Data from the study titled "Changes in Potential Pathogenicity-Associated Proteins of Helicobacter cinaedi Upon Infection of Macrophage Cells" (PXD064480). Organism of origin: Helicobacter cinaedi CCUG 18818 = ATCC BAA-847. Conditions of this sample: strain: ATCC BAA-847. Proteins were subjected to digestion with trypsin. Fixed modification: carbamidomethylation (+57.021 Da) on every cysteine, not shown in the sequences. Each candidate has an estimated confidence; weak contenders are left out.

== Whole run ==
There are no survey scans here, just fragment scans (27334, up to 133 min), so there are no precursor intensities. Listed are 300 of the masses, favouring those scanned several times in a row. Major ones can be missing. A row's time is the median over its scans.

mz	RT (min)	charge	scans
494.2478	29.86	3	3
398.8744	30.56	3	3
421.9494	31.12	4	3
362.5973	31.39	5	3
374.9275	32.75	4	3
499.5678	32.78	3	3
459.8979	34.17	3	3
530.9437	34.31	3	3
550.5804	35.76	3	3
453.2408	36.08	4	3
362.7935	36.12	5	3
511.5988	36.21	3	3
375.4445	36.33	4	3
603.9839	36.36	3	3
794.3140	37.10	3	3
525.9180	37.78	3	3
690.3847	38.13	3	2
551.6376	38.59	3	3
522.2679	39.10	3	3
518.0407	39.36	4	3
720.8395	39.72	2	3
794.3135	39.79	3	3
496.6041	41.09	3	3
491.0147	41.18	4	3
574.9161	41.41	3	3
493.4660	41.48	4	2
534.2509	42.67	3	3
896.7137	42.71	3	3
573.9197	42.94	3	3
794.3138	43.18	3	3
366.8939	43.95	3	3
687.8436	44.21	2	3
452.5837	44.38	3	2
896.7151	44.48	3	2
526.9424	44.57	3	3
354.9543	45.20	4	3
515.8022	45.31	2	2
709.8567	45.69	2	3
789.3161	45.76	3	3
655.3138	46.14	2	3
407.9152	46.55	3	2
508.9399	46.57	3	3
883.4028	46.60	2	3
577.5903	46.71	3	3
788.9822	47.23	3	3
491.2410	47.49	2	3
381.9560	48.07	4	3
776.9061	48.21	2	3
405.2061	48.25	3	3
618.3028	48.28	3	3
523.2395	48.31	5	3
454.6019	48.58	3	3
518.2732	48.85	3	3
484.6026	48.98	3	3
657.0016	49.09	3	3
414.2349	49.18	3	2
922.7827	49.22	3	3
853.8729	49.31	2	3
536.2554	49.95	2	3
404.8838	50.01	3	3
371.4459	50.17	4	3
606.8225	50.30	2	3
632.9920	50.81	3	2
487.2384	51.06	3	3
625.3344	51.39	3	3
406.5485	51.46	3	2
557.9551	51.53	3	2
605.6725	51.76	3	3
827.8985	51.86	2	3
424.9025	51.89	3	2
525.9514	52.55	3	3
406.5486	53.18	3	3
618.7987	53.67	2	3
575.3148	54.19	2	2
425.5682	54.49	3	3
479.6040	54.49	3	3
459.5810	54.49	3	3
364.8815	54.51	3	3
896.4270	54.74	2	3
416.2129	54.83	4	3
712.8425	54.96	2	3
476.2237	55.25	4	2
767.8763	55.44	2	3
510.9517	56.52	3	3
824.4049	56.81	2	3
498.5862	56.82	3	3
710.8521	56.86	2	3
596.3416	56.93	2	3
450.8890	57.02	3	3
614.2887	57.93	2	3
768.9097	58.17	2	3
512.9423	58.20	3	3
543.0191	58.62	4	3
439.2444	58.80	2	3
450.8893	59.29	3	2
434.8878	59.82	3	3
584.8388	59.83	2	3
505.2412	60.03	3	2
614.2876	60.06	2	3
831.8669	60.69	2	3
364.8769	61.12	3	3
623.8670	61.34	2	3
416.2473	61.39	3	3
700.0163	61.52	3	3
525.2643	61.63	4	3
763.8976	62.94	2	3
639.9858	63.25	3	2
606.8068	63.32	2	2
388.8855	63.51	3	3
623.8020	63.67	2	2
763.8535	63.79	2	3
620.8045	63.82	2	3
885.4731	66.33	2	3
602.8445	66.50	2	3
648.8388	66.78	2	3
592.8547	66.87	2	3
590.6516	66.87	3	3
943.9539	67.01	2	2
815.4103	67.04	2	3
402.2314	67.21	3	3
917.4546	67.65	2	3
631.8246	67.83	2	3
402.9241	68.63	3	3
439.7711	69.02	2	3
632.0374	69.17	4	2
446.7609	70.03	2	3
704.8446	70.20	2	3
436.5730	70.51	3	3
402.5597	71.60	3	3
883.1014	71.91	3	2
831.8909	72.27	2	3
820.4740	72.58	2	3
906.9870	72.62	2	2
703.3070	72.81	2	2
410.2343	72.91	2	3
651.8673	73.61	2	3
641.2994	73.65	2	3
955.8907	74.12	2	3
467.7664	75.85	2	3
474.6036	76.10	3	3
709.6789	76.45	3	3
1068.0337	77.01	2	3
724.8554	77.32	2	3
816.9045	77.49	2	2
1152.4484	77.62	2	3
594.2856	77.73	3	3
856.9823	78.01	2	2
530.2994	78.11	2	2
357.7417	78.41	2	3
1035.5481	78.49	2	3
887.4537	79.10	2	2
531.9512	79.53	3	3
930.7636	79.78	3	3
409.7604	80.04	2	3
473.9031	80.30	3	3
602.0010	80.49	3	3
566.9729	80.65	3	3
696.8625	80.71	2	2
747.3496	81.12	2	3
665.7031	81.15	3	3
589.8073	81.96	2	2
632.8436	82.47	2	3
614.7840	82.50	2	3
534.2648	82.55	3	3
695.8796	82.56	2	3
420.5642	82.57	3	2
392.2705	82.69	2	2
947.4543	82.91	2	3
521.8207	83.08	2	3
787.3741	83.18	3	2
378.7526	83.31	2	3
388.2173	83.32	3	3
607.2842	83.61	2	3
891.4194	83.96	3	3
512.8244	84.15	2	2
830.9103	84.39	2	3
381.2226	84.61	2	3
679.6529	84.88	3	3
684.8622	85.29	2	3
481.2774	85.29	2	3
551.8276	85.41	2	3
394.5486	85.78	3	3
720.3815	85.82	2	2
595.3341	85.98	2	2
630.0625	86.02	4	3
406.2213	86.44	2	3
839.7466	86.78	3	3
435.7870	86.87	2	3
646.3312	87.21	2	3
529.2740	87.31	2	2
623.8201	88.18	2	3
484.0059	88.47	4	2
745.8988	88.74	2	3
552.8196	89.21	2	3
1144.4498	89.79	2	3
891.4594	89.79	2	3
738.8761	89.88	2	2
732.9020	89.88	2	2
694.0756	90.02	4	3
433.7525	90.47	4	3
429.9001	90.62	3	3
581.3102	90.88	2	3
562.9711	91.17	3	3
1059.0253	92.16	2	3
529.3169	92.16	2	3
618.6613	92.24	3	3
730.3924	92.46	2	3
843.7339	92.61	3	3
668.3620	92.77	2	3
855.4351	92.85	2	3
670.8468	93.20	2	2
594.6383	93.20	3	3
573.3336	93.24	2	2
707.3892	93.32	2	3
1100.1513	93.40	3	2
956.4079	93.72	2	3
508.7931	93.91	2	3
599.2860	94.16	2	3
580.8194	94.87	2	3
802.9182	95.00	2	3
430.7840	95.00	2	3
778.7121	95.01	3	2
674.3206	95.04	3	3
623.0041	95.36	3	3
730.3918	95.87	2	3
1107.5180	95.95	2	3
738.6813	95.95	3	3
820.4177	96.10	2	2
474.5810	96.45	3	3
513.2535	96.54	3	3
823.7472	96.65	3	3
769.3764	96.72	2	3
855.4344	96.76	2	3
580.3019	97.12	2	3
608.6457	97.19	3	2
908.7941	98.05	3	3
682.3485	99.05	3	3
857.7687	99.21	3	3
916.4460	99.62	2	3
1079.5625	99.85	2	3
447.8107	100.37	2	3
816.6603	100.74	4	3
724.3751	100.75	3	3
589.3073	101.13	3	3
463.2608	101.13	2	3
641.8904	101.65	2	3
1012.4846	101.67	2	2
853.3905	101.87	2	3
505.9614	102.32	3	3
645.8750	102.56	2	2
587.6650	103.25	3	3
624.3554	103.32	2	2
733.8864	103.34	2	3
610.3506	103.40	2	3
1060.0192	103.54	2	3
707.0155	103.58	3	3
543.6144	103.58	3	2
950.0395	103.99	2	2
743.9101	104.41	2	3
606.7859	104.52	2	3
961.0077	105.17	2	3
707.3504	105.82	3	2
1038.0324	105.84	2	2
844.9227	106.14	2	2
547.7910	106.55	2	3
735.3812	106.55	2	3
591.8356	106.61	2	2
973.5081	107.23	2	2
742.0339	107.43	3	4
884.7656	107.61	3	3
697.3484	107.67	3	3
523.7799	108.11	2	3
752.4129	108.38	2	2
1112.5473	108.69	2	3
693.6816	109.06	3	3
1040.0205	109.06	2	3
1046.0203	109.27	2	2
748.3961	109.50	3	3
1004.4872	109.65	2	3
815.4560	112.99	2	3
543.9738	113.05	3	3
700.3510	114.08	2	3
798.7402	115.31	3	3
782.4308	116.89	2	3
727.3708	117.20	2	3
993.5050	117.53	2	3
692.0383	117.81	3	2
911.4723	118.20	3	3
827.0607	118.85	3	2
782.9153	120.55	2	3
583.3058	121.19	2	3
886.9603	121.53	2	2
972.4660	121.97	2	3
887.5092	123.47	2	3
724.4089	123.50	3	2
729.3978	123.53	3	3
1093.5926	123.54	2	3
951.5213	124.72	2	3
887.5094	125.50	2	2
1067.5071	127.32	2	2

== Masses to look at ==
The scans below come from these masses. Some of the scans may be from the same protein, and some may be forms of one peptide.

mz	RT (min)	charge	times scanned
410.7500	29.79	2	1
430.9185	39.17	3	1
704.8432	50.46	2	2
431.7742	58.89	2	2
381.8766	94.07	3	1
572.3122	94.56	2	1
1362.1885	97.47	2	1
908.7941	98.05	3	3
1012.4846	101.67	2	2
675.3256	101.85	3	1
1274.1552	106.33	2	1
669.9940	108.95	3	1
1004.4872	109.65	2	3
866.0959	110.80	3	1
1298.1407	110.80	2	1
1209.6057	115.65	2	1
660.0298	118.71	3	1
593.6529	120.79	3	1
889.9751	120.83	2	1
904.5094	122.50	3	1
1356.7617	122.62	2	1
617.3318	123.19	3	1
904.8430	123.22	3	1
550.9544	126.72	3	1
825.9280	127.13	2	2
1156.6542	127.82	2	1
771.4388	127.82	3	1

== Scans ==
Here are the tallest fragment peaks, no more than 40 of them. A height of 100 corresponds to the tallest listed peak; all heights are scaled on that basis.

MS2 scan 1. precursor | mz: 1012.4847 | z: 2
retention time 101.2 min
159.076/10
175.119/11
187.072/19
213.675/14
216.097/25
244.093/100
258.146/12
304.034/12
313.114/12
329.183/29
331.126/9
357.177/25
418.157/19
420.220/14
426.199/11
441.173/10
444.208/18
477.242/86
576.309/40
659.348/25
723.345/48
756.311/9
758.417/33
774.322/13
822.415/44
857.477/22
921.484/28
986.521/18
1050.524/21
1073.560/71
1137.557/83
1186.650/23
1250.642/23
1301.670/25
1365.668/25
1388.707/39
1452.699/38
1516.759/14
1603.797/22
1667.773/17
Likeliest peptide: DAGLSQSDISEVVM(+15.99)VGGSTR
Estimated confidence: confident, 99%
Alternatives: none
Protein: Chaperone protein DnaK (dnaK, A0AAI8MM49)
Assigned peaks:
175.119	y1
420.220	y4
477.242	y5
576.309	y6
723.345	y7
822.415	y8
921.484	y9
1050.524	y10
1137.557	y11
1250.642	y12
1365.668	y13
1452.699	y14
187.072	b2
244.093	b3
357.177	b4
444.208	b5
774.322	b8
659.348	y7-CH4SO
758.417	y8-CH4SO
986.521	y10-CH4SO
1073.560	y11-CH4SO
1186.650	y12-CH4SO
1301.670	y13-CH4SO
1388.707	y14-CH4SO
1516.759	y15-CH4SO
1603.797	y16-CH4SO
426.199	b5-H2O
756.311	b8-H2O
159.076	a2
216.097	a3
329.183	a4
258.146	internal-GLS
313.114	internal-QSD-H2O
331.126	internal-QSD
418.157	internal-SQSD

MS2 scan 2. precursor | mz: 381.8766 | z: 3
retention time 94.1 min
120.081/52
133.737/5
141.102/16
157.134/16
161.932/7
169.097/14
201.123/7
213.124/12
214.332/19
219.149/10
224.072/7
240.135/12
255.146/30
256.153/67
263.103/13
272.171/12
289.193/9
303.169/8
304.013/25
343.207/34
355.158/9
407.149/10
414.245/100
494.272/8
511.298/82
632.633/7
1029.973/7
Likeliest peptide: FDLSGIPAAPR
Estimated confidence: confident, 99%
Alternatives: none
Protein: Chaperone protein DnaK (dnaK, A0AAI8MM49)
Assigned peaks:
272.171	y2
343.207	y3
414.245	y4
511.298	y5
256.153	y5++
263.103	b2
255.146	y2-NH3
494.272	y5-NH3
141.102	internal-PA-CO
169.097	internal-PA
201.123	internal-LS
240.135	internal-PAA
120.081	imm(F)

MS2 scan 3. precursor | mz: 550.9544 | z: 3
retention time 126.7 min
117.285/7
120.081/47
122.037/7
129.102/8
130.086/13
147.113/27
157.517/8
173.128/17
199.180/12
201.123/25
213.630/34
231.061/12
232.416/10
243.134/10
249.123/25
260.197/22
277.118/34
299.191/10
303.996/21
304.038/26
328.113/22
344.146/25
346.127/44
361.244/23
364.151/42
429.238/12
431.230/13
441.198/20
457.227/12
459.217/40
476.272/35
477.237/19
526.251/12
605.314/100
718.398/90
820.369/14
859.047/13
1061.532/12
Likeliest peptide: FESLIDDLIEDTIK
Estimated confidence: confident, 99%
Alternatives: none
Protein: Chaperone protein DnaK (dnaK, A0AAI8MM49)
Assigned peaks:
147.113	y1
260.197	y2
361.244	y3
476.272	y4
605.314	y5
718.398	y6
1061.532	y9
277.118	b2
364.151	b3
477.237	b4
820.369	b7
129.102	y1-H2O
130.086	y1-NH3
249.123	a2
173.128	internal-SL-CO
201.123	internal-SL
231.061	internal-DD
243.134	internal-IE
328.113	internal-EDT-H2O
344.146	internal-IDD
346.127	internal-EDT
457.227	internal-LIDD
120.081	imm(F)

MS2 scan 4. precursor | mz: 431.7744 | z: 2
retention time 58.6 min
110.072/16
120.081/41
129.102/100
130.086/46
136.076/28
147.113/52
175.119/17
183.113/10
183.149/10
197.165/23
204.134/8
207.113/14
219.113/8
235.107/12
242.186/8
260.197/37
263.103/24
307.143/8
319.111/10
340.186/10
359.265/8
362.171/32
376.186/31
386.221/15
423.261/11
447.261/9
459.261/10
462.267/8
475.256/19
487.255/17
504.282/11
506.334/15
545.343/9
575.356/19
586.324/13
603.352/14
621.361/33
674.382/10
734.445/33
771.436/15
Likeliest peptide: KIDFVIK
Estimated confidence: confident, 99%
Alternatives: none
Protein: Chaperone protein DnaK (dnaK, A0AAI8MM49)
Assigned peaks:
147.113	y1
260.197	y2
359.265	y3
506.334	y4
621.361	y5
734.445	y6
242.186	b2
504.282	b4
603.352	b5
129.102	y1-H2O
130.086	y1-NH3
340.186	b3-NH3
487.255	b4-NH3
586.324	b5-NH3
575.356	a5
423.261	precursor-NH3++
235.107	internal-DF-CO
263.103	internal-DF
362.171	internal-DFV
376.186	internal-IDF
475.256	internal-IDFV
120.081	imm(F)

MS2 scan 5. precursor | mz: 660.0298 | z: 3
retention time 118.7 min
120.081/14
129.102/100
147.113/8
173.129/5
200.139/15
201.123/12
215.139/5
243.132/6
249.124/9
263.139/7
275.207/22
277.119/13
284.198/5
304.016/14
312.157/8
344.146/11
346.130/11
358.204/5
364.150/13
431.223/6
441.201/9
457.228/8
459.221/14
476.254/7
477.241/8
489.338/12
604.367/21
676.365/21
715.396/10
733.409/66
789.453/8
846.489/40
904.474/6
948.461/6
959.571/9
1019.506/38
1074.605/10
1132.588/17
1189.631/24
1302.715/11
Likeliest peptide: AKFESLIDDLIEDTIKK
Estimated confidence: confident, 99%
Alternatives: none
Protein: Chaperone protein DnaK (dnaK, A0AAI8MM49)
Assigned peaks:
147.113	y1
275.207	y2
489.338	y4
604.367	y5
733.409	y6
846.489	y7
959.571	y8
1074.605	y9
1189.631	y10
1302.715	y11
200.139	b2
476.254	b4
676.365	b6
789.453	b7
904.474	b8
1019.506	b9
1132.588	b10
129.102	y1-H2O
715.396	y6-H2O
358.204	y6-H2O++
459.221	b4-NH3
173.129	internal-SL-CO
201.123	internal-SL
215.139	internal-TI
243.132	internal-IE
249.124	internal-FE-CO
277.119	internal-FE
344.146	internal-IDD
364.150	internal-FES
457.228	internal-LIDD
120.081	imm(F)

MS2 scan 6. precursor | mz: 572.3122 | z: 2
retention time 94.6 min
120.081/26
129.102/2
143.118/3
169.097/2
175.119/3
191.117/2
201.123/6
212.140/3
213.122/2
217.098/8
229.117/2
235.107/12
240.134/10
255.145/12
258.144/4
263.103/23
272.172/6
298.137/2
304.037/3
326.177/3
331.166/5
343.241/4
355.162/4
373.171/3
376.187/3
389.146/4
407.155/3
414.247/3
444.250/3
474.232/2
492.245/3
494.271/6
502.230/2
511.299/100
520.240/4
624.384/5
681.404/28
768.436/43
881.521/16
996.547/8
The same neutral mass as scan 2, in a different charge state and at about the same time. Recurring here: that scan's b2, y2, y4 and y5.
Likeliest peptide: FDLSGIPAAPR
Estimated confidence: confident, 99%
Alternatives: none
Protein: Chaperone protein DnaK (dnaK, A0AAI8MM49)
Assigned peaks:
175.119	y1
272.172	y2
414.247	y4
511.299	y5
624.384	y6
681.404	y7
768.436	y8
881.521	y9
996.547	y10
263.103	b2
376.187	b3
520.240	b5
255.145	y2-NH3
494.271	y5-NH3
502.230	b5-H2O
235.107	a2
492.245	a5
169.097	internal-PA
201.123	internal-LS
229.117	internal-DL
240.134	internal-PAA
258.144	internal-LSG
373.171	internal-DLSG
120.081	imm(F)

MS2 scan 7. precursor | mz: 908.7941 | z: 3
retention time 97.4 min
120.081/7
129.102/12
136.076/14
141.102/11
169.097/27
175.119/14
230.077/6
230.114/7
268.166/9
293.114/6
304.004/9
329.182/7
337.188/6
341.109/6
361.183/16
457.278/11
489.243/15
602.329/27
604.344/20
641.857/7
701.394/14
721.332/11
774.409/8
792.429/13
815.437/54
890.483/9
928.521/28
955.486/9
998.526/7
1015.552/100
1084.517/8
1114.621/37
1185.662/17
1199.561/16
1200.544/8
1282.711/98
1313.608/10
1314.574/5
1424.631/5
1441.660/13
Likeliest peptide: KTQVFSTYEDNQPAVSINVLQGER at M+1
Estimated confidence: confident, 99%
Alternatives: none
Protein: Chaperone protein DnaK (dnaK, A0AAI8MM49)
Assigned peaks:
175.119	y1
361.183	y3
489.243	y4
602.329	y5
701.394	y6
815.437	y7
928.521	y8
1015.552	y9
1114.621	y10
1185.662	y11
1282.711	y12
641.857	y12++
457.278	b4
604.344	b5
792.429	b7
955.486	b8
1199.561	b10
1313.608	b11
1441.660	b12
721.332	b12++
998.526	y9-NH3
337.188	b6-H2O++
774.409	b7-H2O
1424.631	b12-NH3
141.102	internal-PA-CO
169.097	internal-PA
230.077	internal-DN
230.114	internal-TQ
268.166	internal-PAV
293.114	internal-YE
329.182	internal-TQV
120.081	imm(F)
136.076	imm(Y)

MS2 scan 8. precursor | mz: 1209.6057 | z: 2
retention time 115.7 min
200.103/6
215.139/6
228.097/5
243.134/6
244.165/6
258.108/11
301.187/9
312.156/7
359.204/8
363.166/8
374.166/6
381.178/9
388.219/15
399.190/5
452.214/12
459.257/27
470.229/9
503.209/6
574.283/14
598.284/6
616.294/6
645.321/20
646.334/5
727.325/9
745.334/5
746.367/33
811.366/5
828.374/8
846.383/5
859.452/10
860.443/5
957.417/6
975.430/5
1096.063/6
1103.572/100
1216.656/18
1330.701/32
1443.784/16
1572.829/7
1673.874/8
Likeliest peptide: ELSSAQETEINLPFITADASGPK
Estimated confidence: confident, 99%
Alternatives: none
Protein: Chaperone protein DnaK (dnaK, A0AAI8MM49)
Assigned peaks:
244.165	y2
301.187	y3
388.219	y4
459.257	y5
574.283	y6
645.321	y7
746.367	y8
859.452	y9
1103.572	y11
1216.656	y12
1330.701	y13
1443.784	y14
1572.829	y15
1673.874	y16
243.134	b2
616.294	b6
745.334	b7
846.383	b8
975.430	b9
312.156	b3-H2O
399.190	b4-H2O
470.229	b5-H2O
598.284	b6-H2O
727.325	b7-H2O
828.374	b8-H2O
957.417	b9-H2O
215.139	a2
200.103	internal-AQ
258.108	internal-QE
374.166	internal-SSAQ

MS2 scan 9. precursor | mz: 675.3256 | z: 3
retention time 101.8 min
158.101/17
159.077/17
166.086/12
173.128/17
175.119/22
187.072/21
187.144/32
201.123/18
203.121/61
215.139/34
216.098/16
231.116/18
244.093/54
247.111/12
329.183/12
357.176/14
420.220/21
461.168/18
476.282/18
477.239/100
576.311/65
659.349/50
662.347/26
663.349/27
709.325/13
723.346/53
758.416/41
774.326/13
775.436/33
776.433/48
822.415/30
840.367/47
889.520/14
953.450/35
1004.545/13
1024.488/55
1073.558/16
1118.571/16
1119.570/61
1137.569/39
Same neutral mass as scan 1, at another charge. Shared peaks include scan 1's b4, b8, y1, y4, y5, y6, y7 and y8.
Likeliest peptide: DAGLSQSDISEVVM(+15.99)VGGSTR
Estimated confidence: confident, 99%
Alternatives: none
Protein: Chaperone protein DnaK (dnaK, A0AAI8MM49)
Assigned peaks:
175.119	y1
420.220	y4
477.239	y5
576.311	y6
723.346	y7
822.415	y8
187.072	b2
244.093	b3
357.176	b4
774.326	b8
659.349	y7-CH4SO
758.416	y8-CH4SO
1073.558	y11-CH4SO
159.077	a2
216.098	a3
329.183	a4

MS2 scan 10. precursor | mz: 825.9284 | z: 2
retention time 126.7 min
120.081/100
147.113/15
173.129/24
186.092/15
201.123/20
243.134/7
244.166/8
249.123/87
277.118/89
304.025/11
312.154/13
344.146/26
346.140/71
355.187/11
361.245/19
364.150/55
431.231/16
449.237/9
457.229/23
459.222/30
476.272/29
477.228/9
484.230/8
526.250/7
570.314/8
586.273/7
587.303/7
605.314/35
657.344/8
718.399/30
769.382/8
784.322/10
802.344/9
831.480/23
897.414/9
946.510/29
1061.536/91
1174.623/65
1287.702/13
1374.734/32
Same neutral mass as scan 3, in a different charge state and at about the same time. Recurring here: scan 3's b2, b3, y1, y3, y4, y5, y6 and y9.
Likeliest peptide: FESLIDDLIEDTIK
Estimated confidence: confident, 99%
Alternatives: none
Protein: Chaperone protein DnaK (dnaK, A0AAI8MM49)
Assigned peaks:
147.113	y1
361.245	y3
476.272	y4
605.314	y5
718.399	y6
831.480	y7
946.510	y8
1061.536	y9
1174.623	y10
1287.702	y11
1374.734	y12
277.118	b2
364.150	b3
587.303	y5-H2O
346.140	b3-H2O
459.222	b4-H2O
249.123	a2
173.129	internal-SL-CO
201.123	internal-SL
243.134	internal-IE
344.146	internal-IDD
457.229	internal-LIDD
120.081	imm(F)

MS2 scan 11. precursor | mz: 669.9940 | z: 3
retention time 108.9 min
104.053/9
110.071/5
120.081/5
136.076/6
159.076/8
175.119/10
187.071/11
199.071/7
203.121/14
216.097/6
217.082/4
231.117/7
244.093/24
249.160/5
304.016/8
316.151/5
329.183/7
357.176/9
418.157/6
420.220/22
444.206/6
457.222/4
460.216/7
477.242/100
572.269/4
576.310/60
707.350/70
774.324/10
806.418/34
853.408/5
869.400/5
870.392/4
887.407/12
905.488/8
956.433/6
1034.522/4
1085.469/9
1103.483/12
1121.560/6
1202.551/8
Compared with scan 1, this peptide measures about 15.99 Da lighter. The peaks in common include that scan's b3, b4, b5, b8, y1, y4, y5 and y6. Moved by the same mass: that scan's y7 to 707.350, y8 to 806.418, y9 to 905.488, y10 to 1034.522, y11 to 1121.560.
Likeliest peptide: DAGLSQSDISEVVMVGGSTR
Estimated confidence: confident, 99%
Alternatives: none
Protein: Chaperone protein DnaK (dnaK, A0AAI8MM49)
Assigned peaks:
175.119	y1
420.220	y4
477.242	y5
576.310	y6
707.350	y7
806.418	y8
905.488	y9
1034.522	y10
1121.560	y11
187.071	b2
244.093	b3
357.176	b4
444.206	b5
572.269	b6
774.324	b8
887.407	b9
1103.483	b11
1202.551	b12
460.216	y5-NH3
869.400	b9-H2O
956.433	b10-H2O
1085.469	b11-H2O
159.076	a2
216.097	a3
329.183	a4
199.071	internal-SE-H2O
203.121	internal-VM-CO
217.082	internal-SE
231.117	internal-VM
316.151	internal-SDI
418.157	internal-SQSD
104.053	imm(M)

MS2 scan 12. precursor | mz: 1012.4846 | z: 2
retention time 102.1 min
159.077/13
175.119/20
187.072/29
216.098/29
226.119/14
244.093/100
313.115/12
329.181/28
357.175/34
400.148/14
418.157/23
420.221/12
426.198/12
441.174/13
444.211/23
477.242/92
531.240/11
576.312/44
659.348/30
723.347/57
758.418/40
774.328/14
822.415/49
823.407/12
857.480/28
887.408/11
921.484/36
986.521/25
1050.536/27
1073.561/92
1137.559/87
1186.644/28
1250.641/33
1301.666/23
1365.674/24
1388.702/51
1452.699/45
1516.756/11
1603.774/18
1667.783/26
Same precursor as scan 1. Recurring here: scan 1's y7, y8, y9, y10, y11, y12, y13 and y14.
Likeliest peptide: DAGLSQSDISEVVM(+15.99)VGGSTR
Estimated confidence: confident, 99%
Alternatives: none
Protein: Chaperone protein DnaK (dnaK, A0AAI8MM49)
Assigned peaks:
175.119	y1
420.221	y4
477.242	y5
576.312	y6
723.347	y7
822.415	y8
921.484	y9
1050.536	y10
1137.559	y11
1250.641	y12
1365.674	y13
1452.699	y14
1667.783	y16
187.072	b2
244.093	b3
357.175	b4
444.211	b5
774.328	b8
887.408	b9
659.348	y7-CH4SO
758.418	y8-CH4SO
857.480	y9-CH4SO
986.521	y10-CH4SO
1073.561	y11-CH4SO
1186.644	y12-CH4SO
1301.666	y13-CH4SO
1388.702	y14-CH4SO
1516.756	y15-CH4SO
426.198	b5-H2O
159.077	a2
216.098	a3
329.181	a4
418.157	internal-SQSD

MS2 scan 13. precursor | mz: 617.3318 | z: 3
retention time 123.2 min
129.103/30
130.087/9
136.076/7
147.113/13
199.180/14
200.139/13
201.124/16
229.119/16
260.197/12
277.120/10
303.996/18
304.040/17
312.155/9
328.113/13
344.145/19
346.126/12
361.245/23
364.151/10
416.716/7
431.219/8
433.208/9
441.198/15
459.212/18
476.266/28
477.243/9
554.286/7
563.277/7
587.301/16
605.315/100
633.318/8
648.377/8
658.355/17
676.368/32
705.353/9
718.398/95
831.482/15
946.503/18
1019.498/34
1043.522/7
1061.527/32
Against scan 5, this peptide measures about 128.09 Da lighter. The peaks in common include scan 5's b2, b6, b9 and y1. Moved by the same mass: scan 5's y4 to 361.245 (y3 here), y5 to 476.266 (y4 here), y6 to 605.315 (y5 here), y7 to 718.398 (y6 here), y8 to 831.482 (y7 here).
Likeliest peptide: AKFESLIDDLIEDTIK
Estimated confidence: confident, 99%
Alternatives: none
Protein: Chaperone protein DnaK (dnaK, A0AAI8MM49)
Assigned peaks:
147.113	y1
260.197	y2
361.245	y3
476.266	y4
605.315	y5
718.398	y6
831.482	y7
946.503	y8
1061.527	y9
200.139	b2
563.277	b5
676.368	b6
1019.498	b9
129.103	y1-H2O
130.087	y1-NH3
587.301	y5-H2O
1043.522	y9-H2O
658.355	b6-H2O
201.124	internal-SL
229.119	internal-ID
277.120	internal-FE
328.113	internal-EDT-H2O
344.145	internal-IDD
346.126	internal-EDT
364.151	internal-FES

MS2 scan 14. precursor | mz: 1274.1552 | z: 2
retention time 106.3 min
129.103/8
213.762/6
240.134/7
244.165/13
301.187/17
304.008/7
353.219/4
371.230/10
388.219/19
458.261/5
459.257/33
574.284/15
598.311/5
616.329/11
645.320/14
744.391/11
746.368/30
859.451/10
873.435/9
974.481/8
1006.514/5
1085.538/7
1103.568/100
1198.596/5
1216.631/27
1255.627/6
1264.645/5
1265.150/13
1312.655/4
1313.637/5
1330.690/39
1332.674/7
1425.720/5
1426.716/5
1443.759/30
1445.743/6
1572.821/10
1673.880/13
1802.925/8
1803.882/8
Likeliest peptide: KELSSAQETEINLPFITADASGPK at M+1
Estimated confidence: confident, 99%
Alternatives: none
Protein: Chaperone protein DnaK (dnaK, A0AAI8MM49)
Assigned peaks:
244.165	y2
301.187	y3
388.219	y4
459.257	y5
574.284	y6
645.320	y7
746.368	y8
859.451	y9
1006.514	y10
1103.568	y11
1330.690	y13
1572.821	y15
1673.880	y16
1802.925	y17
371.230	b3
458.261	b4
616.329	b6
744.391	b7
873.435	b8
974.481	b9
129.103	y1-H2O
240.134	b2-H2O
353.219	b3-H2O
598.311	b6-H2O
1198.596	b11-H2O
1312.655	b12-H2O
1313.637	b12-NH3
1425.720	b13-H2O
1426.716	b13-NH3
1264.645	precursor-H2O++
1265.150	precursor-NH3++

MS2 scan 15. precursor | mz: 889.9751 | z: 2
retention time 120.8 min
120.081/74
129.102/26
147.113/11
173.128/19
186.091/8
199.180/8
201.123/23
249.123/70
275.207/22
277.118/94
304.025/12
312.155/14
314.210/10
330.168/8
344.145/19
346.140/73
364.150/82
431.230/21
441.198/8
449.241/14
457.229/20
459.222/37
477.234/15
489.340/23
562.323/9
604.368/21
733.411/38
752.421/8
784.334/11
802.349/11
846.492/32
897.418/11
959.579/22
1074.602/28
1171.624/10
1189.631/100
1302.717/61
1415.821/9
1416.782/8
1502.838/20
Against scan 10, this peptide measures about 128.09 Da heavier. Recurring here: scan 10's b2, b3 and y1. Shifted by that mass: scan 10's y3 to 489.340 (y4 here), y4 to 604.368 (y5 here), y5 to 733.411 (y6 here), y6 to 846.492 (y7 here), y7 to 959.579 (y8 here).
Likeliest peptide: FESLIDDLIEDTIKK
Estimated confidence: confident, 99%
Alternatives: none
Protein: Chaperone protein DnaK (dnaK, A0AAI8MM49)
Assigned peaks:
147.113	y1
275.207	y2
489.340	y4
604.368	y5
733.411	y6
846.492	y7
959.579	y8
1074.602	y9
1189.631	y10
1302.717	y11
1502.838	y13
277.118	b2
364.150	b3
477.234	b4
129.102	y1-H2O
1171.624	y10-H2O
346.140	b3-H2O
459.222	b4-H2O
249.123	a2
449.241	a4
173.128	internal-SL-CO
201.123	internal-SL
312.155	internal-ESL-H2O
314.210	internal-SLI
330.168	internal-ESL
344.145	internal-IDD
457.229	internal-LIDD
120.081	imm(F)

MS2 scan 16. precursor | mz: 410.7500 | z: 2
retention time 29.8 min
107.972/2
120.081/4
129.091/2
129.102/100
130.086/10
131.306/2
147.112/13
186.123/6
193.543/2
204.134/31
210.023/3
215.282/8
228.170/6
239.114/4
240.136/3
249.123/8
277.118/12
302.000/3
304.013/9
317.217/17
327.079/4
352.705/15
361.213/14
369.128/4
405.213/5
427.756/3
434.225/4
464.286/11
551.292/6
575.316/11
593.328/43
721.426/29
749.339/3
Likeliest peptide: VKEFIGK
Estimated confidence: confident, 99%
Alternatives: none
Protein: Chaperone protein DnaK (dnaK, A0AAI8MM49)
Assigned peaks:
147.112	y1
204.134	y2
317.217	y3
464.286	y4
593.328	y5
721.426	y6
361.213	y6++
228.170	b2
129.102	y1-H2O
130.086	y1-NH3
186.123	y2-H2O
575.316	y5-H2O
352.705	y6-NH3++
249.123	internal-EF-CO
277.118	internal-EF
405.213	internal-KEF
120.081	imm(F)

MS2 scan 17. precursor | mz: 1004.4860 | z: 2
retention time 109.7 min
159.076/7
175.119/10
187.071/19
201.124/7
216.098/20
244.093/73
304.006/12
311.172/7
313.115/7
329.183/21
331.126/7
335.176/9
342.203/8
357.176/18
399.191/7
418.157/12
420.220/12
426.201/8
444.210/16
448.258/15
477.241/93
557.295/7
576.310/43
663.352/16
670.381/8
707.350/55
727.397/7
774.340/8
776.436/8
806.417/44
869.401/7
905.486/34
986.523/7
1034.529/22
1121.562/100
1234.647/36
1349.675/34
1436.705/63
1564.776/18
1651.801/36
Same neutral mass as scan 11, at another charge. Shared peaks include scan 11's y4, y5, y6, y7, y8, y9, y10 and y11.
Likeliest peptide: DAGLSQSDISEVVMVGGSTR
Estimated confidence: confident, 99%
Alternatives: none
Protein: Chaperone protein DnaK (dnaK, A0AAI8MM49)
Assigned peaks:
175.119	y1
420.220	y4
477.241	y5
576.310	y6
707.350	y7
806.417	y8
905.486	y9
1034.529	y10
1121.562	y11
1234.647	y12
1349.675	y13
1436.705	y14
1564.776	y15
1651.801	y16
187.071	b2
244.093	b3
357.176	b4
444.210	b5
426.201	b5-H2O
869.401	b9-H2O
159.076	a2
216.098	a3
329.183	a4
201.124	internal-LS
313.115	internal-QSD-H2O
331.126	internal-QSD
418.157	internal-SQSD

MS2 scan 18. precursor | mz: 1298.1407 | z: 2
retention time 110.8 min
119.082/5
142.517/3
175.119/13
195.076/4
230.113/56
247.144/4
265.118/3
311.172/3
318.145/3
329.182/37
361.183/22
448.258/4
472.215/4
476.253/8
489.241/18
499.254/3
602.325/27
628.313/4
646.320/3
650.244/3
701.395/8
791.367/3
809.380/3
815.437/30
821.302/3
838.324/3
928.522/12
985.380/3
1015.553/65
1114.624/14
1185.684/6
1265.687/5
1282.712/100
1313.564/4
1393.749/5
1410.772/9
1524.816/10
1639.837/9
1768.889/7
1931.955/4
Likeliest peptide: TQVFSTYEDNQPAVSINVLQGER
Estimated confidence: confident, 99%
Alternatives: none
Protein: Chaperone protein DnaK (dnaK, A0AAI8MM49)
Assigned peaks:
175.119	y1
361.183	y3
489.241	y4
602.325	y5
701.395	y6
815.437	y7
928.522	y8
1015.553	y9
1114.624	y10
1282.712	y12
1410.772	y13
1524.816	y14
1639.837	y15
1768.889	y16
1931.955	y17
230.113	b2
329.182	b3
476.253	b4
1313.564	b11
472.215	y4-NH3
1265.687	y12-NH3
1393.749	y13-NH3
311.172	b3-H2O
646.320	b6-H2O
809.380	b7-H2O
448.258	a4
247.144	internal-VF
265.118	internal-TY

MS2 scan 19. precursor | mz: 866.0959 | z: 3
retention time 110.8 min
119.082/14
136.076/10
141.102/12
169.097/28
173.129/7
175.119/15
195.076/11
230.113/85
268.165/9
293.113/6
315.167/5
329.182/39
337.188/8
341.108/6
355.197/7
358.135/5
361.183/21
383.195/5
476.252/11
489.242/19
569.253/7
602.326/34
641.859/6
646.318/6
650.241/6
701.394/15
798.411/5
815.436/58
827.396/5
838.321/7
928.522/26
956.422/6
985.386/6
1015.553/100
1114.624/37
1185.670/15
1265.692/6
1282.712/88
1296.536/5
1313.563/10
Likeliest peptide: TQVFSTYEDNQPAVSINVLQGER at M+1
Estimated confidence: confident, 99%
Alternatives: none
Protein: Chaperone protein DnaK (dnaK, A0AAI8MM49)
Assigned peaks:
175.119	y1
361.183	y3
489.242	y4
602.326	y5
701.394	y6
815.436	y7
928.522	y8
1015.553	y9
1114.624	y10
1282.712	y12
641.859	y12++
230.113	b2
329.182	b3
476.252	b4
827.396	b7
1313.563	b11
798.411	y7-NH3
1265.692	y12-NH3
646.318	b6-H2O
1296.536	b11-NH3
141.102	internal-PA-CO
169.097	internal-PA
268.165	internal-PAV
293.113	internal-YE
315.167	internal-SIN
355.197	internal-PAVS
358.135	internal-DNQ
136.076	imm(Y)

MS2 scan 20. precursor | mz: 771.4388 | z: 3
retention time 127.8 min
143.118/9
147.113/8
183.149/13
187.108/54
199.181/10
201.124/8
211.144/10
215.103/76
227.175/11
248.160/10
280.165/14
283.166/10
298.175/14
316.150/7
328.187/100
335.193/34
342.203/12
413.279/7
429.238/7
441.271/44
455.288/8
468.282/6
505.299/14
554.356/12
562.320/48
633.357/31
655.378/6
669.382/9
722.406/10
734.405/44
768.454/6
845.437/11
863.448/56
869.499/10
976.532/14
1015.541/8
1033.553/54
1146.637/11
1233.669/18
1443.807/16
Likeliest peptide: DVLLLDVTPLSLGIETAGGISTK
Estimated confidence: confident, 99%
Alternatives: none
Protein: Chaperone protein DnaK (dnaK, A0AAI8MM49)
Assigned peaks:
147.113	y1
248.160	y2
335.193	y3
505.299	y5
562.320	y6
633.357	y7
734.405	y8
863.448	y9
976.532	y10
1033.553	y11
1146.637	y12
1233.669	y13
1443.807	y15
722.406	y15++
215.103	b2
328.187	b3
441.271	b4
554.356	b5
669.382	b6
768.454	b7
869.499	b8
845.437	y9-H2O
1015.541	y11-H2O
187.108	a2
413.279	a4
183.149	internal-PL-CO
199.181	internal-LL-CO
201.124	internal-VT
211.144	internal-PL
227.175	internal-LL
280.165	internal-VTP-H2O
298.175	internal-VTP
316.150	internal-DVT
342.203	internal-LLD
455.288	internal-LLLD
468.282	internal-PLSLG

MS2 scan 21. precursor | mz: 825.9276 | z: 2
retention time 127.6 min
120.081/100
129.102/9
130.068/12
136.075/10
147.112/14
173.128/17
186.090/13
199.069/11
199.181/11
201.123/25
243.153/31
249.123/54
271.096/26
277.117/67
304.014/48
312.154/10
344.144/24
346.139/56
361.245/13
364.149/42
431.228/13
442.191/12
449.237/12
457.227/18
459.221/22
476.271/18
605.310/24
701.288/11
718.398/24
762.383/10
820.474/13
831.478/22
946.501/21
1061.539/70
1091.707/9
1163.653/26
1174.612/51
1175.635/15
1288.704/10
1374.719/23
Same neutral mass as scan 3, in a different charge state. Recurring here: scan 3's b2, b3, y1, y3, y4, y5, y6 and y9.
Likeliest peptide: FESLIDDLIEDTIK
Estimated confidence: confident, 99%
Alternatives: none
Protein: Chaperone protein DnaK (dnaK, A0AAI8MM49)
Assigned peaks:
147.112	y1
361.245	y3
476.271	y4
605.310	y5
718.398	y6
831.478	y7
946.501	y8
1061.539	y9
1174.612	y10
1374.719	y12
277.117	b2
364.149	b3
129.102	y1-H2O
346.139	b3-H2O
459.221	b4-H2O
249.123	a2
173.128	internal-SL-CO
201.123	internal-SL
344.144	internal-IDD
457.227	internal-LIDD
120.081	imm(F)

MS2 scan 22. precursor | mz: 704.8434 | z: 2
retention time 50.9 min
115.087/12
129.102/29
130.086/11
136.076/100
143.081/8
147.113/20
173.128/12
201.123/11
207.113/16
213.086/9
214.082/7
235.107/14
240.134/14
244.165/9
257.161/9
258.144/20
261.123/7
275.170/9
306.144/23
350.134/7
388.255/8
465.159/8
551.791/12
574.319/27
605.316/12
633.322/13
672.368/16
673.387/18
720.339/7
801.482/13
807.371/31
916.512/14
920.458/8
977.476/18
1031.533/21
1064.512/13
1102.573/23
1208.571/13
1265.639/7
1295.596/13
Likeliest peptide: ISGSSGLSDSEIEK
Estimated confidence: confident, 99%
Alternatives: none
Protein: Chaperone protein DnaK (dnaK, A0AAI8MM49)
Assigned peaks:
147.113	y1
605.316	y5
720.339	y6
807.371	y7
920.458	y8
977.476	y9
1064.512	y10
1208.571	y12
1295.596	y13
201.123	b2
258.144	b3
129.102	y1-H2O
130.086	y1-NH3
240.134	b3-H2O
173.128	a2

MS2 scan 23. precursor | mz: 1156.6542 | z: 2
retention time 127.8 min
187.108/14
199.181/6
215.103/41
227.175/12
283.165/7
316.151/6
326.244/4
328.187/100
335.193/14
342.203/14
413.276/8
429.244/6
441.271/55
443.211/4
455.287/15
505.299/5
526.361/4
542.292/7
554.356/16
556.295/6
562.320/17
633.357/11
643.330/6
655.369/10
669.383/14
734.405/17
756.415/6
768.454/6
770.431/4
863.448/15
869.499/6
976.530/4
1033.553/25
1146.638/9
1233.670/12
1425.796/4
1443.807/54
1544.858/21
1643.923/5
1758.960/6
The same neutral mass as scan 20, in a different charge state and at about the same time. Shared peaks include scan 20's y7, y8, y9, y10, y11, y12, y13 and y15.
Likeliest peptide: DVLLLDVTPLSLGIETAGGISTK
Estimated confidence: confident, 99%
Alternatives: none
Protein: Chaperone protein DnaK (dnaK, A0AAI8MM49)
Assigned peaks:
335.193	y3
505.299	y5
562.320	y6
633.357	y7
734.405	y8
863.448	y9
976.530	y10
1033.553	y11
1146.638	y12
1233.670	y13
1443.807	y15
1544.858	y16
1643.923	y17
1758.960	y18
215.103	b2
328.187	b3
441.271	b4
554.356	b5
669.383	b6
768.454	b7
869.499	b8
1425.796	y15-H2O
187.108	a2
413.276	a4
526.361	a5
199.181	internal-LL-CO
227.175	internal-LL
316.151	internal-DVT
326.244	internal-VLL
342.203	internal-LLD
455.287	internal-LLLD

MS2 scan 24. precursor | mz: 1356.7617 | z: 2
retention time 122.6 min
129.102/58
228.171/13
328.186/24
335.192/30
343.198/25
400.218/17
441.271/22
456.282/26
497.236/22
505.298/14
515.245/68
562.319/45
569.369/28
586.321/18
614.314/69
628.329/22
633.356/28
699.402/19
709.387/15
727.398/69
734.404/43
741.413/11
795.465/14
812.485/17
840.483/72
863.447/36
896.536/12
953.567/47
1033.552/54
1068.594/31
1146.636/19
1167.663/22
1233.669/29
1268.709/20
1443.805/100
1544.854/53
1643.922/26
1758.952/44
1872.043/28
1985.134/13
Likeliest peptide: GDVKDVLLLDVTPLSLGIETAGGISTK at M+1
Estimated confidence: confident, 99%
Alternatives: none
Protein: Chaperone protein DnaK (dnaK, A0AAI8MM49)
Assigned peaks:
335.192	y3
505.298	y5
562.319	y6
633.356	y7
734.404	y8
863.447	y9
1033.552	y11
1146.636	y12
1233.669	y13
1443.805	y15
1544.854	y16
1643.922	y17
1758.952	y18
1872.043	y19
1985.134	y20
400.218	b4
515.245	b5
614.314	b6
727.398	b7
840.483	b8
953.567	b9
1068.594	b10
1167.663	b11
1268.709	b12
129.102	y1-H2O
497.236	b5-H2O
709.387	b7-H2O
586.321	a6
699.402	a7
812.485	a8
228.171	internal-VK
328.186	internal-DVL
343.198	internal-DVK
441.271	internal-DVLL
456.282	internal-KDVL

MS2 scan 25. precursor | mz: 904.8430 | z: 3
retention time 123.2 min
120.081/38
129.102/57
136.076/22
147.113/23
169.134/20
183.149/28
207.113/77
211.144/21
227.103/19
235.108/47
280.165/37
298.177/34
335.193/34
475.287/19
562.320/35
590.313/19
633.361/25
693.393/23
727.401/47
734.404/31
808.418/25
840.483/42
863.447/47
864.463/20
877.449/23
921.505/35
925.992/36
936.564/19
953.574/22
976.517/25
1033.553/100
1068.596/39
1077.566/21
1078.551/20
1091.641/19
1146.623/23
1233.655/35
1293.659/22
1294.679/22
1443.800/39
Likeliest peptide: GDVKDVLLLDVTPLSLGIETAGGISTK at M+1
Estimated confidence: confident, 99%
Alternatives: none
Protein: Chaperone protein DnaK (dnaK, A0AAI8MM49)
Assigned peaks:
147.113	y1
335.193	y3
562.320	y6
633.361	y7
734.404	y8
863.447	y9
1033.553	y11
1146.623	y12
1233.655	y13
1443.800	y15
727.401	b7
840.483	b8
953.574	b9
1068.596	b10
129.102	y1-H2O
183.149	internal-PL-CO
211.144	internal-PL
280.165	internal-VTP-H2O
298.177	internal-VTP

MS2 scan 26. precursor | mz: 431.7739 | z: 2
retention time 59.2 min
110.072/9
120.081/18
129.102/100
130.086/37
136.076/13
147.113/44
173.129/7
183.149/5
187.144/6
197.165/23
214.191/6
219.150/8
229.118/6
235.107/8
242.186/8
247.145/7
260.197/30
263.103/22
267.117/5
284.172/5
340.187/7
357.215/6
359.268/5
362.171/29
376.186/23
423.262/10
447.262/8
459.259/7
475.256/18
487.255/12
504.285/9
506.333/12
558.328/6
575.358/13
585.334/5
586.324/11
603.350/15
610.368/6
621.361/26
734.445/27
The same precursor as scan 4. The peaks in common include scan 4's b4, b5, y1, y2, y3, y4, y5 and y6.
Likeliest peptide: KIDFVIK
Estimated confidence: confident, 99%
Alternatives: none
Protein: Chaperone protein DnaK (dnaK, A0AAI8MM49)
Assigned peaks:
147.113	y1
260.197	y2
359.268	y3
506.333	y4
621.361	y5
734.445	y6
242.186	b2
357.215	b3
504.285	b4
603.350	b5
129.102	y1-H2O
130.086	y1-NH3
340.187	b3-NH3
487.255	b4-NH3
585.334	b5-H2O
586.324	b5-NH3
214.191	a2
575.358	a5
423.262	precursor-NH3++
219.150	internal-FV-CO
229.118	internal-ID
235.107	internal-DF-CO
247.145	internal-FV
263.103	internal-DF
362.171	internal-DFV
376.186	internal-IDF
475.256	internal-IDFV
120.081	imm(F)

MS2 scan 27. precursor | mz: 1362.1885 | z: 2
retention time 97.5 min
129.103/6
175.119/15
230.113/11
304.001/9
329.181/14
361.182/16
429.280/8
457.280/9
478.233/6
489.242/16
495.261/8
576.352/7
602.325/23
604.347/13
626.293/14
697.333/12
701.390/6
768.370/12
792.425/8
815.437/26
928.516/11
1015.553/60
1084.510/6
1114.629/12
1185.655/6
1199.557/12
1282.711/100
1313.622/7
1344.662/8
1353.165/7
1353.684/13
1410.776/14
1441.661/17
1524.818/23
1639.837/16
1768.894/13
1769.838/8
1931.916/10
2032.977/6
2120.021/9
Relative to scan 18, this peptide measures about 128.10 Da heavier. Shared peaks include scan 18's y9, y10, y12, y13, y14, y15, y16 and y17. Moved by the same mass: that scan's b3 to 457.280 (b4 here), b4 to 604.347 (b5 here), b11 to 1441.661 (b12 here).
Likeliest peptide: KTQVFSTYEDNQPAVSINVLQGER
Estimated confidence: confident, 99%
Alternatives: none
Protein: Chaperone protein DnaK (dnaK, A0AAI8MM49)
Assigned peaks:
175.119	y1
361.182	y3
489.242	y4
602.325	y5
701.390	y6
815.437	y7
928.516	y8
1015.553	y9
1114.629	y10
1185.655	y11
1282.711	y12
1410.776	y13
1524.818	y14
1639.837	y15
1768.894	y16
1931.916	y17
2032.977	y18
2120.021	y19
457.280	b4
604.347	b5
792.425	b7
1199.557	b10
1313.622	b11
1441.661	b12
429.280	a4
576.352	a5
1353.165	precursor-H2O++
1353.684	precursor-NH3++
230.113	internal-TQ
329.181	internal-TQV

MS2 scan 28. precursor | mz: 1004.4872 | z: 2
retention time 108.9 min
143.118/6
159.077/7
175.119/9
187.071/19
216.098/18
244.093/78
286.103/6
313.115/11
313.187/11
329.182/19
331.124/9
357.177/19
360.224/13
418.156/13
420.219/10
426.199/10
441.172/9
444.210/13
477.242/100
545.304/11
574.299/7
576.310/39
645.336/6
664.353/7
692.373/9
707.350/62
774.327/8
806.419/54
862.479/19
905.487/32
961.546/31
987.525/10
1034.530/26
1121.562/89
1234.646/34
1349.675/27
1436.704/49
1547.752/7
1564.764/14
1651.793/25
The same neutral mass as scan 11, at another charge and at about the same time. Recurring here: that scan's y4, y5, y6, y7, y8, y9, y10 and y11.
Likeliest peptide: DAGLSQSDISEVVMVGGSTR
Estimated confidence: confident, 99%
Alternatives: none
Protein: Chaperone protein DnaK (dnaK, A0AAI8MM49)
Assigned peaks:
175.119	y1
420.219	y4
477.242	y5
576.310	y6
707.350	y7
806.419	y8
905.487	y9
1034.530	y10
1121.562	y11
1234.646	y12
1349.675	y13
1436.704	y14
1564.764	y15
1651.793	y16
187.071	b2
244.093	b3
357.177	b4
444.210	b5
774.327	b8
426.199	b5-H2O
159.077	a2
216.098	a3
329.182	a4
313.115	internal-QSD-H2O
331.124	internal-QSD
418.156	internal-SQSD

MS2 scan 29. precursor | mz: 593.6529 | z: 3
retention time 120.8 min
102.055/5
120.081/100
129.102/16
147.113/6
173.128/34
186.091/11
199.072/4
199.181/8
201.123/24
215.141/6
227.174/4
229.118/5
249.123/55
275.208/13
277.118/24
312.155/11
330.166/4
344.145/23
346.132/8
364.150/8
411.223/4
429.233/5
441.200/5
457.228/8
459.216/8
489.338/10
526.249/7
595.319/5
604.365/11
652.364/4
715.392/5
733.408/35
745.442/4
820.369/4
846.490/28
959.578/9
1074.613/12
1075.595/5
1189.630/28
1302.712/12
The same neutral mass as scan 15, in a different charge state and at about the same time. The peaks in common include scan 15's y4, y5, y6, y7, y8, y9, y10 and y11.
Likeliest peptide: FESLIDDLIEDTIKK
Estimated confidence: confident, 99%
Alternatives: none
Protein: Chaperone protein DnaK (dnaK, A0AAI8MM49)
Assigned peaks:
147.113	y1
275.208	y2
489.338	y4
604.365	y5
733.408	y6
846.490	y7
959.578	y8
1074.613	y9
1189.630	y10
595.319	y10++
1302.712	y11
277.118	b2
364.150	b3
820.369	b7
129.102	y1-H2O
715.392	y6-H2O
249.123	a2
173.128	internal-SL-CO
199.181	internal-LI-CO
201.123	internal-SL
215.141	internal-TI
227.174	internal-LI
229.118	internal-ID
312.155	internal-ESL-H2O
330.166	internal-ESL
344.145	internal-IDD
429.233	internal-SLID
457.228	internal-LIDD
102.055	imm(E)
120.081	imm(F)

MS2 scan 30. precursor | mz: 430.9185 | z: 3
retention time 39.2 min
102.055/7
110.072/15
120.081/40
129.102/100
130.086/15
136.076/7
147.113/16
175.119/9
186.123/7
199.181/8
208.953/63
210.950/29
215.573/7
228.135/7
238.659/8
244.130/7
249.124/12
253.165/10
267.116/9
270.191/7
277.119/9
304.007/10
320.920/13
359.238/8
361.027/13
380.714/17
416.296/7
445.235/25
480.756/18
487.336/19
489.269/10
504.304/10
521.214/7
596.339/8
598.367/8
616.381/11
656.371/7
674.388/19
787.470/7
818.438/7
Compared with scan 16, the neutral mass is about 470.25 Da heavier. Recurring here: scan 16's y1. Shifted by that mass, divided by the ion's charge: scan 16's y3 to 787.470 (y7 here), y6++ to 596.339 (y10++ here).
Likeliest peptide: VKEFIGKDLNK
Estimated confidence: confident, 99%
Alternatives: none
Protein: Chaperone protein DnaK (dnaK, A0AAI8MM49)
Assigned peaks:
147.113	y1
489.269	y4
787.470	y7
596.339	y10++
674.388	b6
129.102	y1-H2O
130.086	y1-NH3
244.130	y2-NH3
656.371	b6-H2O
102.055	imm(E)
120.081	imm(F)
Another precursor seems to contribute: LRPHQQEAFEAIRK, charge 4, m/z 431.49; its peaks: b2 270.191, y3 416.296, y4 487.336, b4 504.304, y5 616.381

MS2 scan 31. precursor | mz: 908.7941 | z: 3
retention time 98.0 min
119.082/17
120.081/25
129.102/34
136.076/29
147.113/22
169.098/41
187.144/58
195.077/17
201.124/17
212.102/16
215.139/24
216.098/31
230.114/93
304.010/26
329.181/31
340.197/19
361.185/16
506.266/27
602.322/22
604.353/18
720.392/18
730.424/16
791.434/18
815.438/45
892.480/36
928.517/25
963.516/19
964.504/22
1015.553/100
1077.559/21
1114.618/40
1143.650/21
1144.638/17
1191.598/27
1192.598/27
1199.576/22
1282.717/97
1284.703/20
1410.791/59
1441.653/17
Likeliest peptide: KTQVFSTYEDNQPAVSINVLQGER at M+1
Estimated confidence: fairly confident, 90%
Alternatives: none
Protein: Chaperone protein DnaK (dnaK, A0AAI8MM49)
Assigned peaks:
361.185	y3
602.322	y5
815.438	y7
928.517	y8
1015.553	y9
1114.618	y10
1282.717	y12
1410.791	y13
604.353	b5
1199.576	b10
1441.653	b12
340.197	b3-H2O
169.098	internal-PA
201.124	internal-SI
212.102	internal-TQ-H2O
230.114	internal-TQ
329.181	internal-TQV
120.081	imm(F)
136.076	imm(Y)

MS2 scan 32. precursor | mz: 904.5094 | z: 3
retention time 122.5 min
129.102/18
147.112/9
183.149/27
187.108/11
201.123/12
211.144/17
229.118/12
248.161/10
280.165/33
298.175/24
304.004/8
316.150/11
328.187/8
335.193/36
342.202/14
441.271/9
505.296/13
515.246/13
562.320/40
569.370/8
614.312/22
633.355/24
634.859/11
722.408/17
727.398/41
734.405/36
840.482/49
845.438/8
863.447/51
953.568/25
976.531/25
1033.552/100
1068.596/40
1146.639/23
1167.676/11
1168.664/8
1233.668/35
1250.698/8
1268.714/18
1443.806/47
Compared with scan 20, the neutral mass is about 399.21 Da heavier. Shared peaks include that scan's y8, y9, y10, y11, y12, y13, y15 and y15++. Shifted by that mass: scan 20's b2 to 614.312 (b6 here), b3 to 727.398 (b7 here), b4 to 840.482 (b8 here), b5 to 953.568 (b9 here), b6 to 1068.596 (b10 here).
Likeliest peptide: GDVKDVLLLDVTPLSLGIETAGGISTK
Estimated confidence: confident, 99%
Alternatives: none
Protein: Chaperone protein DnaK (dnaK, A0AAI8MM49)
Assigned peaks:
147.112	y1
248.161	y2
335.193	y3
505.296	y5
562.320	y6
633.355	y7
734.405	y8
863.447	y9
976.531	y10
1033.552	y11
1146.639	y12
1233.668	y13
1443.806	y15
722.408	y15++
515.246	b5
614.312	b6
727.398	b7
840.482	b8
953.568	b9
1068.596	b10
1268.714	b12
634.859	b12++
129.102	y1-H2O
845.438	y9-H2O
1250.698	b12-H2O
183.149	internal-PL-CO
201.123	internal-VT
211.144	internal-PL
229.118	internal-LD
280.165	internal-VTP-H2O
298.175	internal-VTP
316.150	internal-DVT
328.187	internal-DVL
342.202	internal-LLD
441.271	internal-DVLL

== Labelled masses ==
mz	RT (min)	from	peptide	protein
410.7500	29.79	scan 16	VKEFIGK	dnaK
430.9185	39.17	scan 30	VKEFIGKDLNK	dnaK
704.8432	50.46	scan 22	ISGSSGLSDSEIEK	dnaK
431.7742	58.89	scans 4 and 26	KIDFVIK	dnaK
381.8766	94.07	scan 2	FDLSGIPAAPR	dnaK
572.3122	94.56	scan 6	FDLSGIPAAPR	dnaK
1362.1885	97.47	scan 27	KTQVFSTYEDNQPAVSINVLQGER	dnaK
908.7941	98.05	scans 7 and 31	KTQVFSTYEDNQPAVSINVLQGER at M+1	dnaK
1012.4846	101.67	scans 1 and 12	DAGLSQSDISEVVM(+15.99)VGGSTR	dnaK
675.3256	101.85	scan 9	DAGLSQSDISEVVM(+15.99)VGGSTR	dnaK
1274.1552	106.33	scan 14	KELSSAQETEINLPFITADASGPK at M+1	dnaK
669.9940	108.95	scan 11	DAGLSQSDISEVVMVGGSTR	dnaK
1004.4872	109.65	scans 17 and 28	DAGLSQSDISEVVMVGGSTR	dnaK
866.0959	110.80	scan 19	TQVFSTYEDNQPAVSINVLQGER at M+1	dnaK
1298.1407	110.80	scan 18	TQVFSTYEDNQPAVSINVLQGER	dnaK
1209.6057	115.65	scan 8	ELSSAQETEINLPFITADASGPK	dnaK
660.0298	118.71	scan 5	AKFESLIDDLIEDTIKK	dnaK
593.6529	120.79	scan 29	FESLIDDLIEDTIKK	dnaK
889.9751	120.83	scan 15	FESLIDDLIEDTIKK	dnaK
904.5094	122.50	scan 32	GDVKDVLLLDVTPLSLGIETAGGISTK	dnaK
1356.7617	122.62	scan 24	GDVKDVLLLDVTPLSLGIETAGGISTK at M+1	dnaK
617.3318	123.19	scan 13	AKFESLIDDLIEDTIK	dnaK
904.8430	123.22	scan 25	GDVKDVLLLDVTPLSLGIETAGGISTK at M+1	dnaK
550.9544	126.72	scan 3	FESLIDDLIEDTIK	dnaK
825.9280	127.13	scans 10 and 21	FESLIDDLIEDTIK	dnaK
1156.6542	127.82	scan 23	DVLLLDVTPLSLGIETAGGISTK	dnaK
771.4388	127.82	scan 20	DVLLLDVTPLSLGIETAGGISTK	dnaK

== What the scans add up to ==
- Scans 1, 2, 3, 4, 5, 6, 7, 8, 9, 10, 11, 12, 13, 14, 15, 16, 17, 18, 19, 20, 21, 22, 23, 24, 25, 26, 27, 28, 29, 30, 31 and 32: 16 peptides of Chaperone protein DnaK (dnaK, A0AAI8MM49). These scans cover residues 265-288, 297-339, 347-357, 378-404, 416-439, 451-461 and 495-508 of its 625 residues.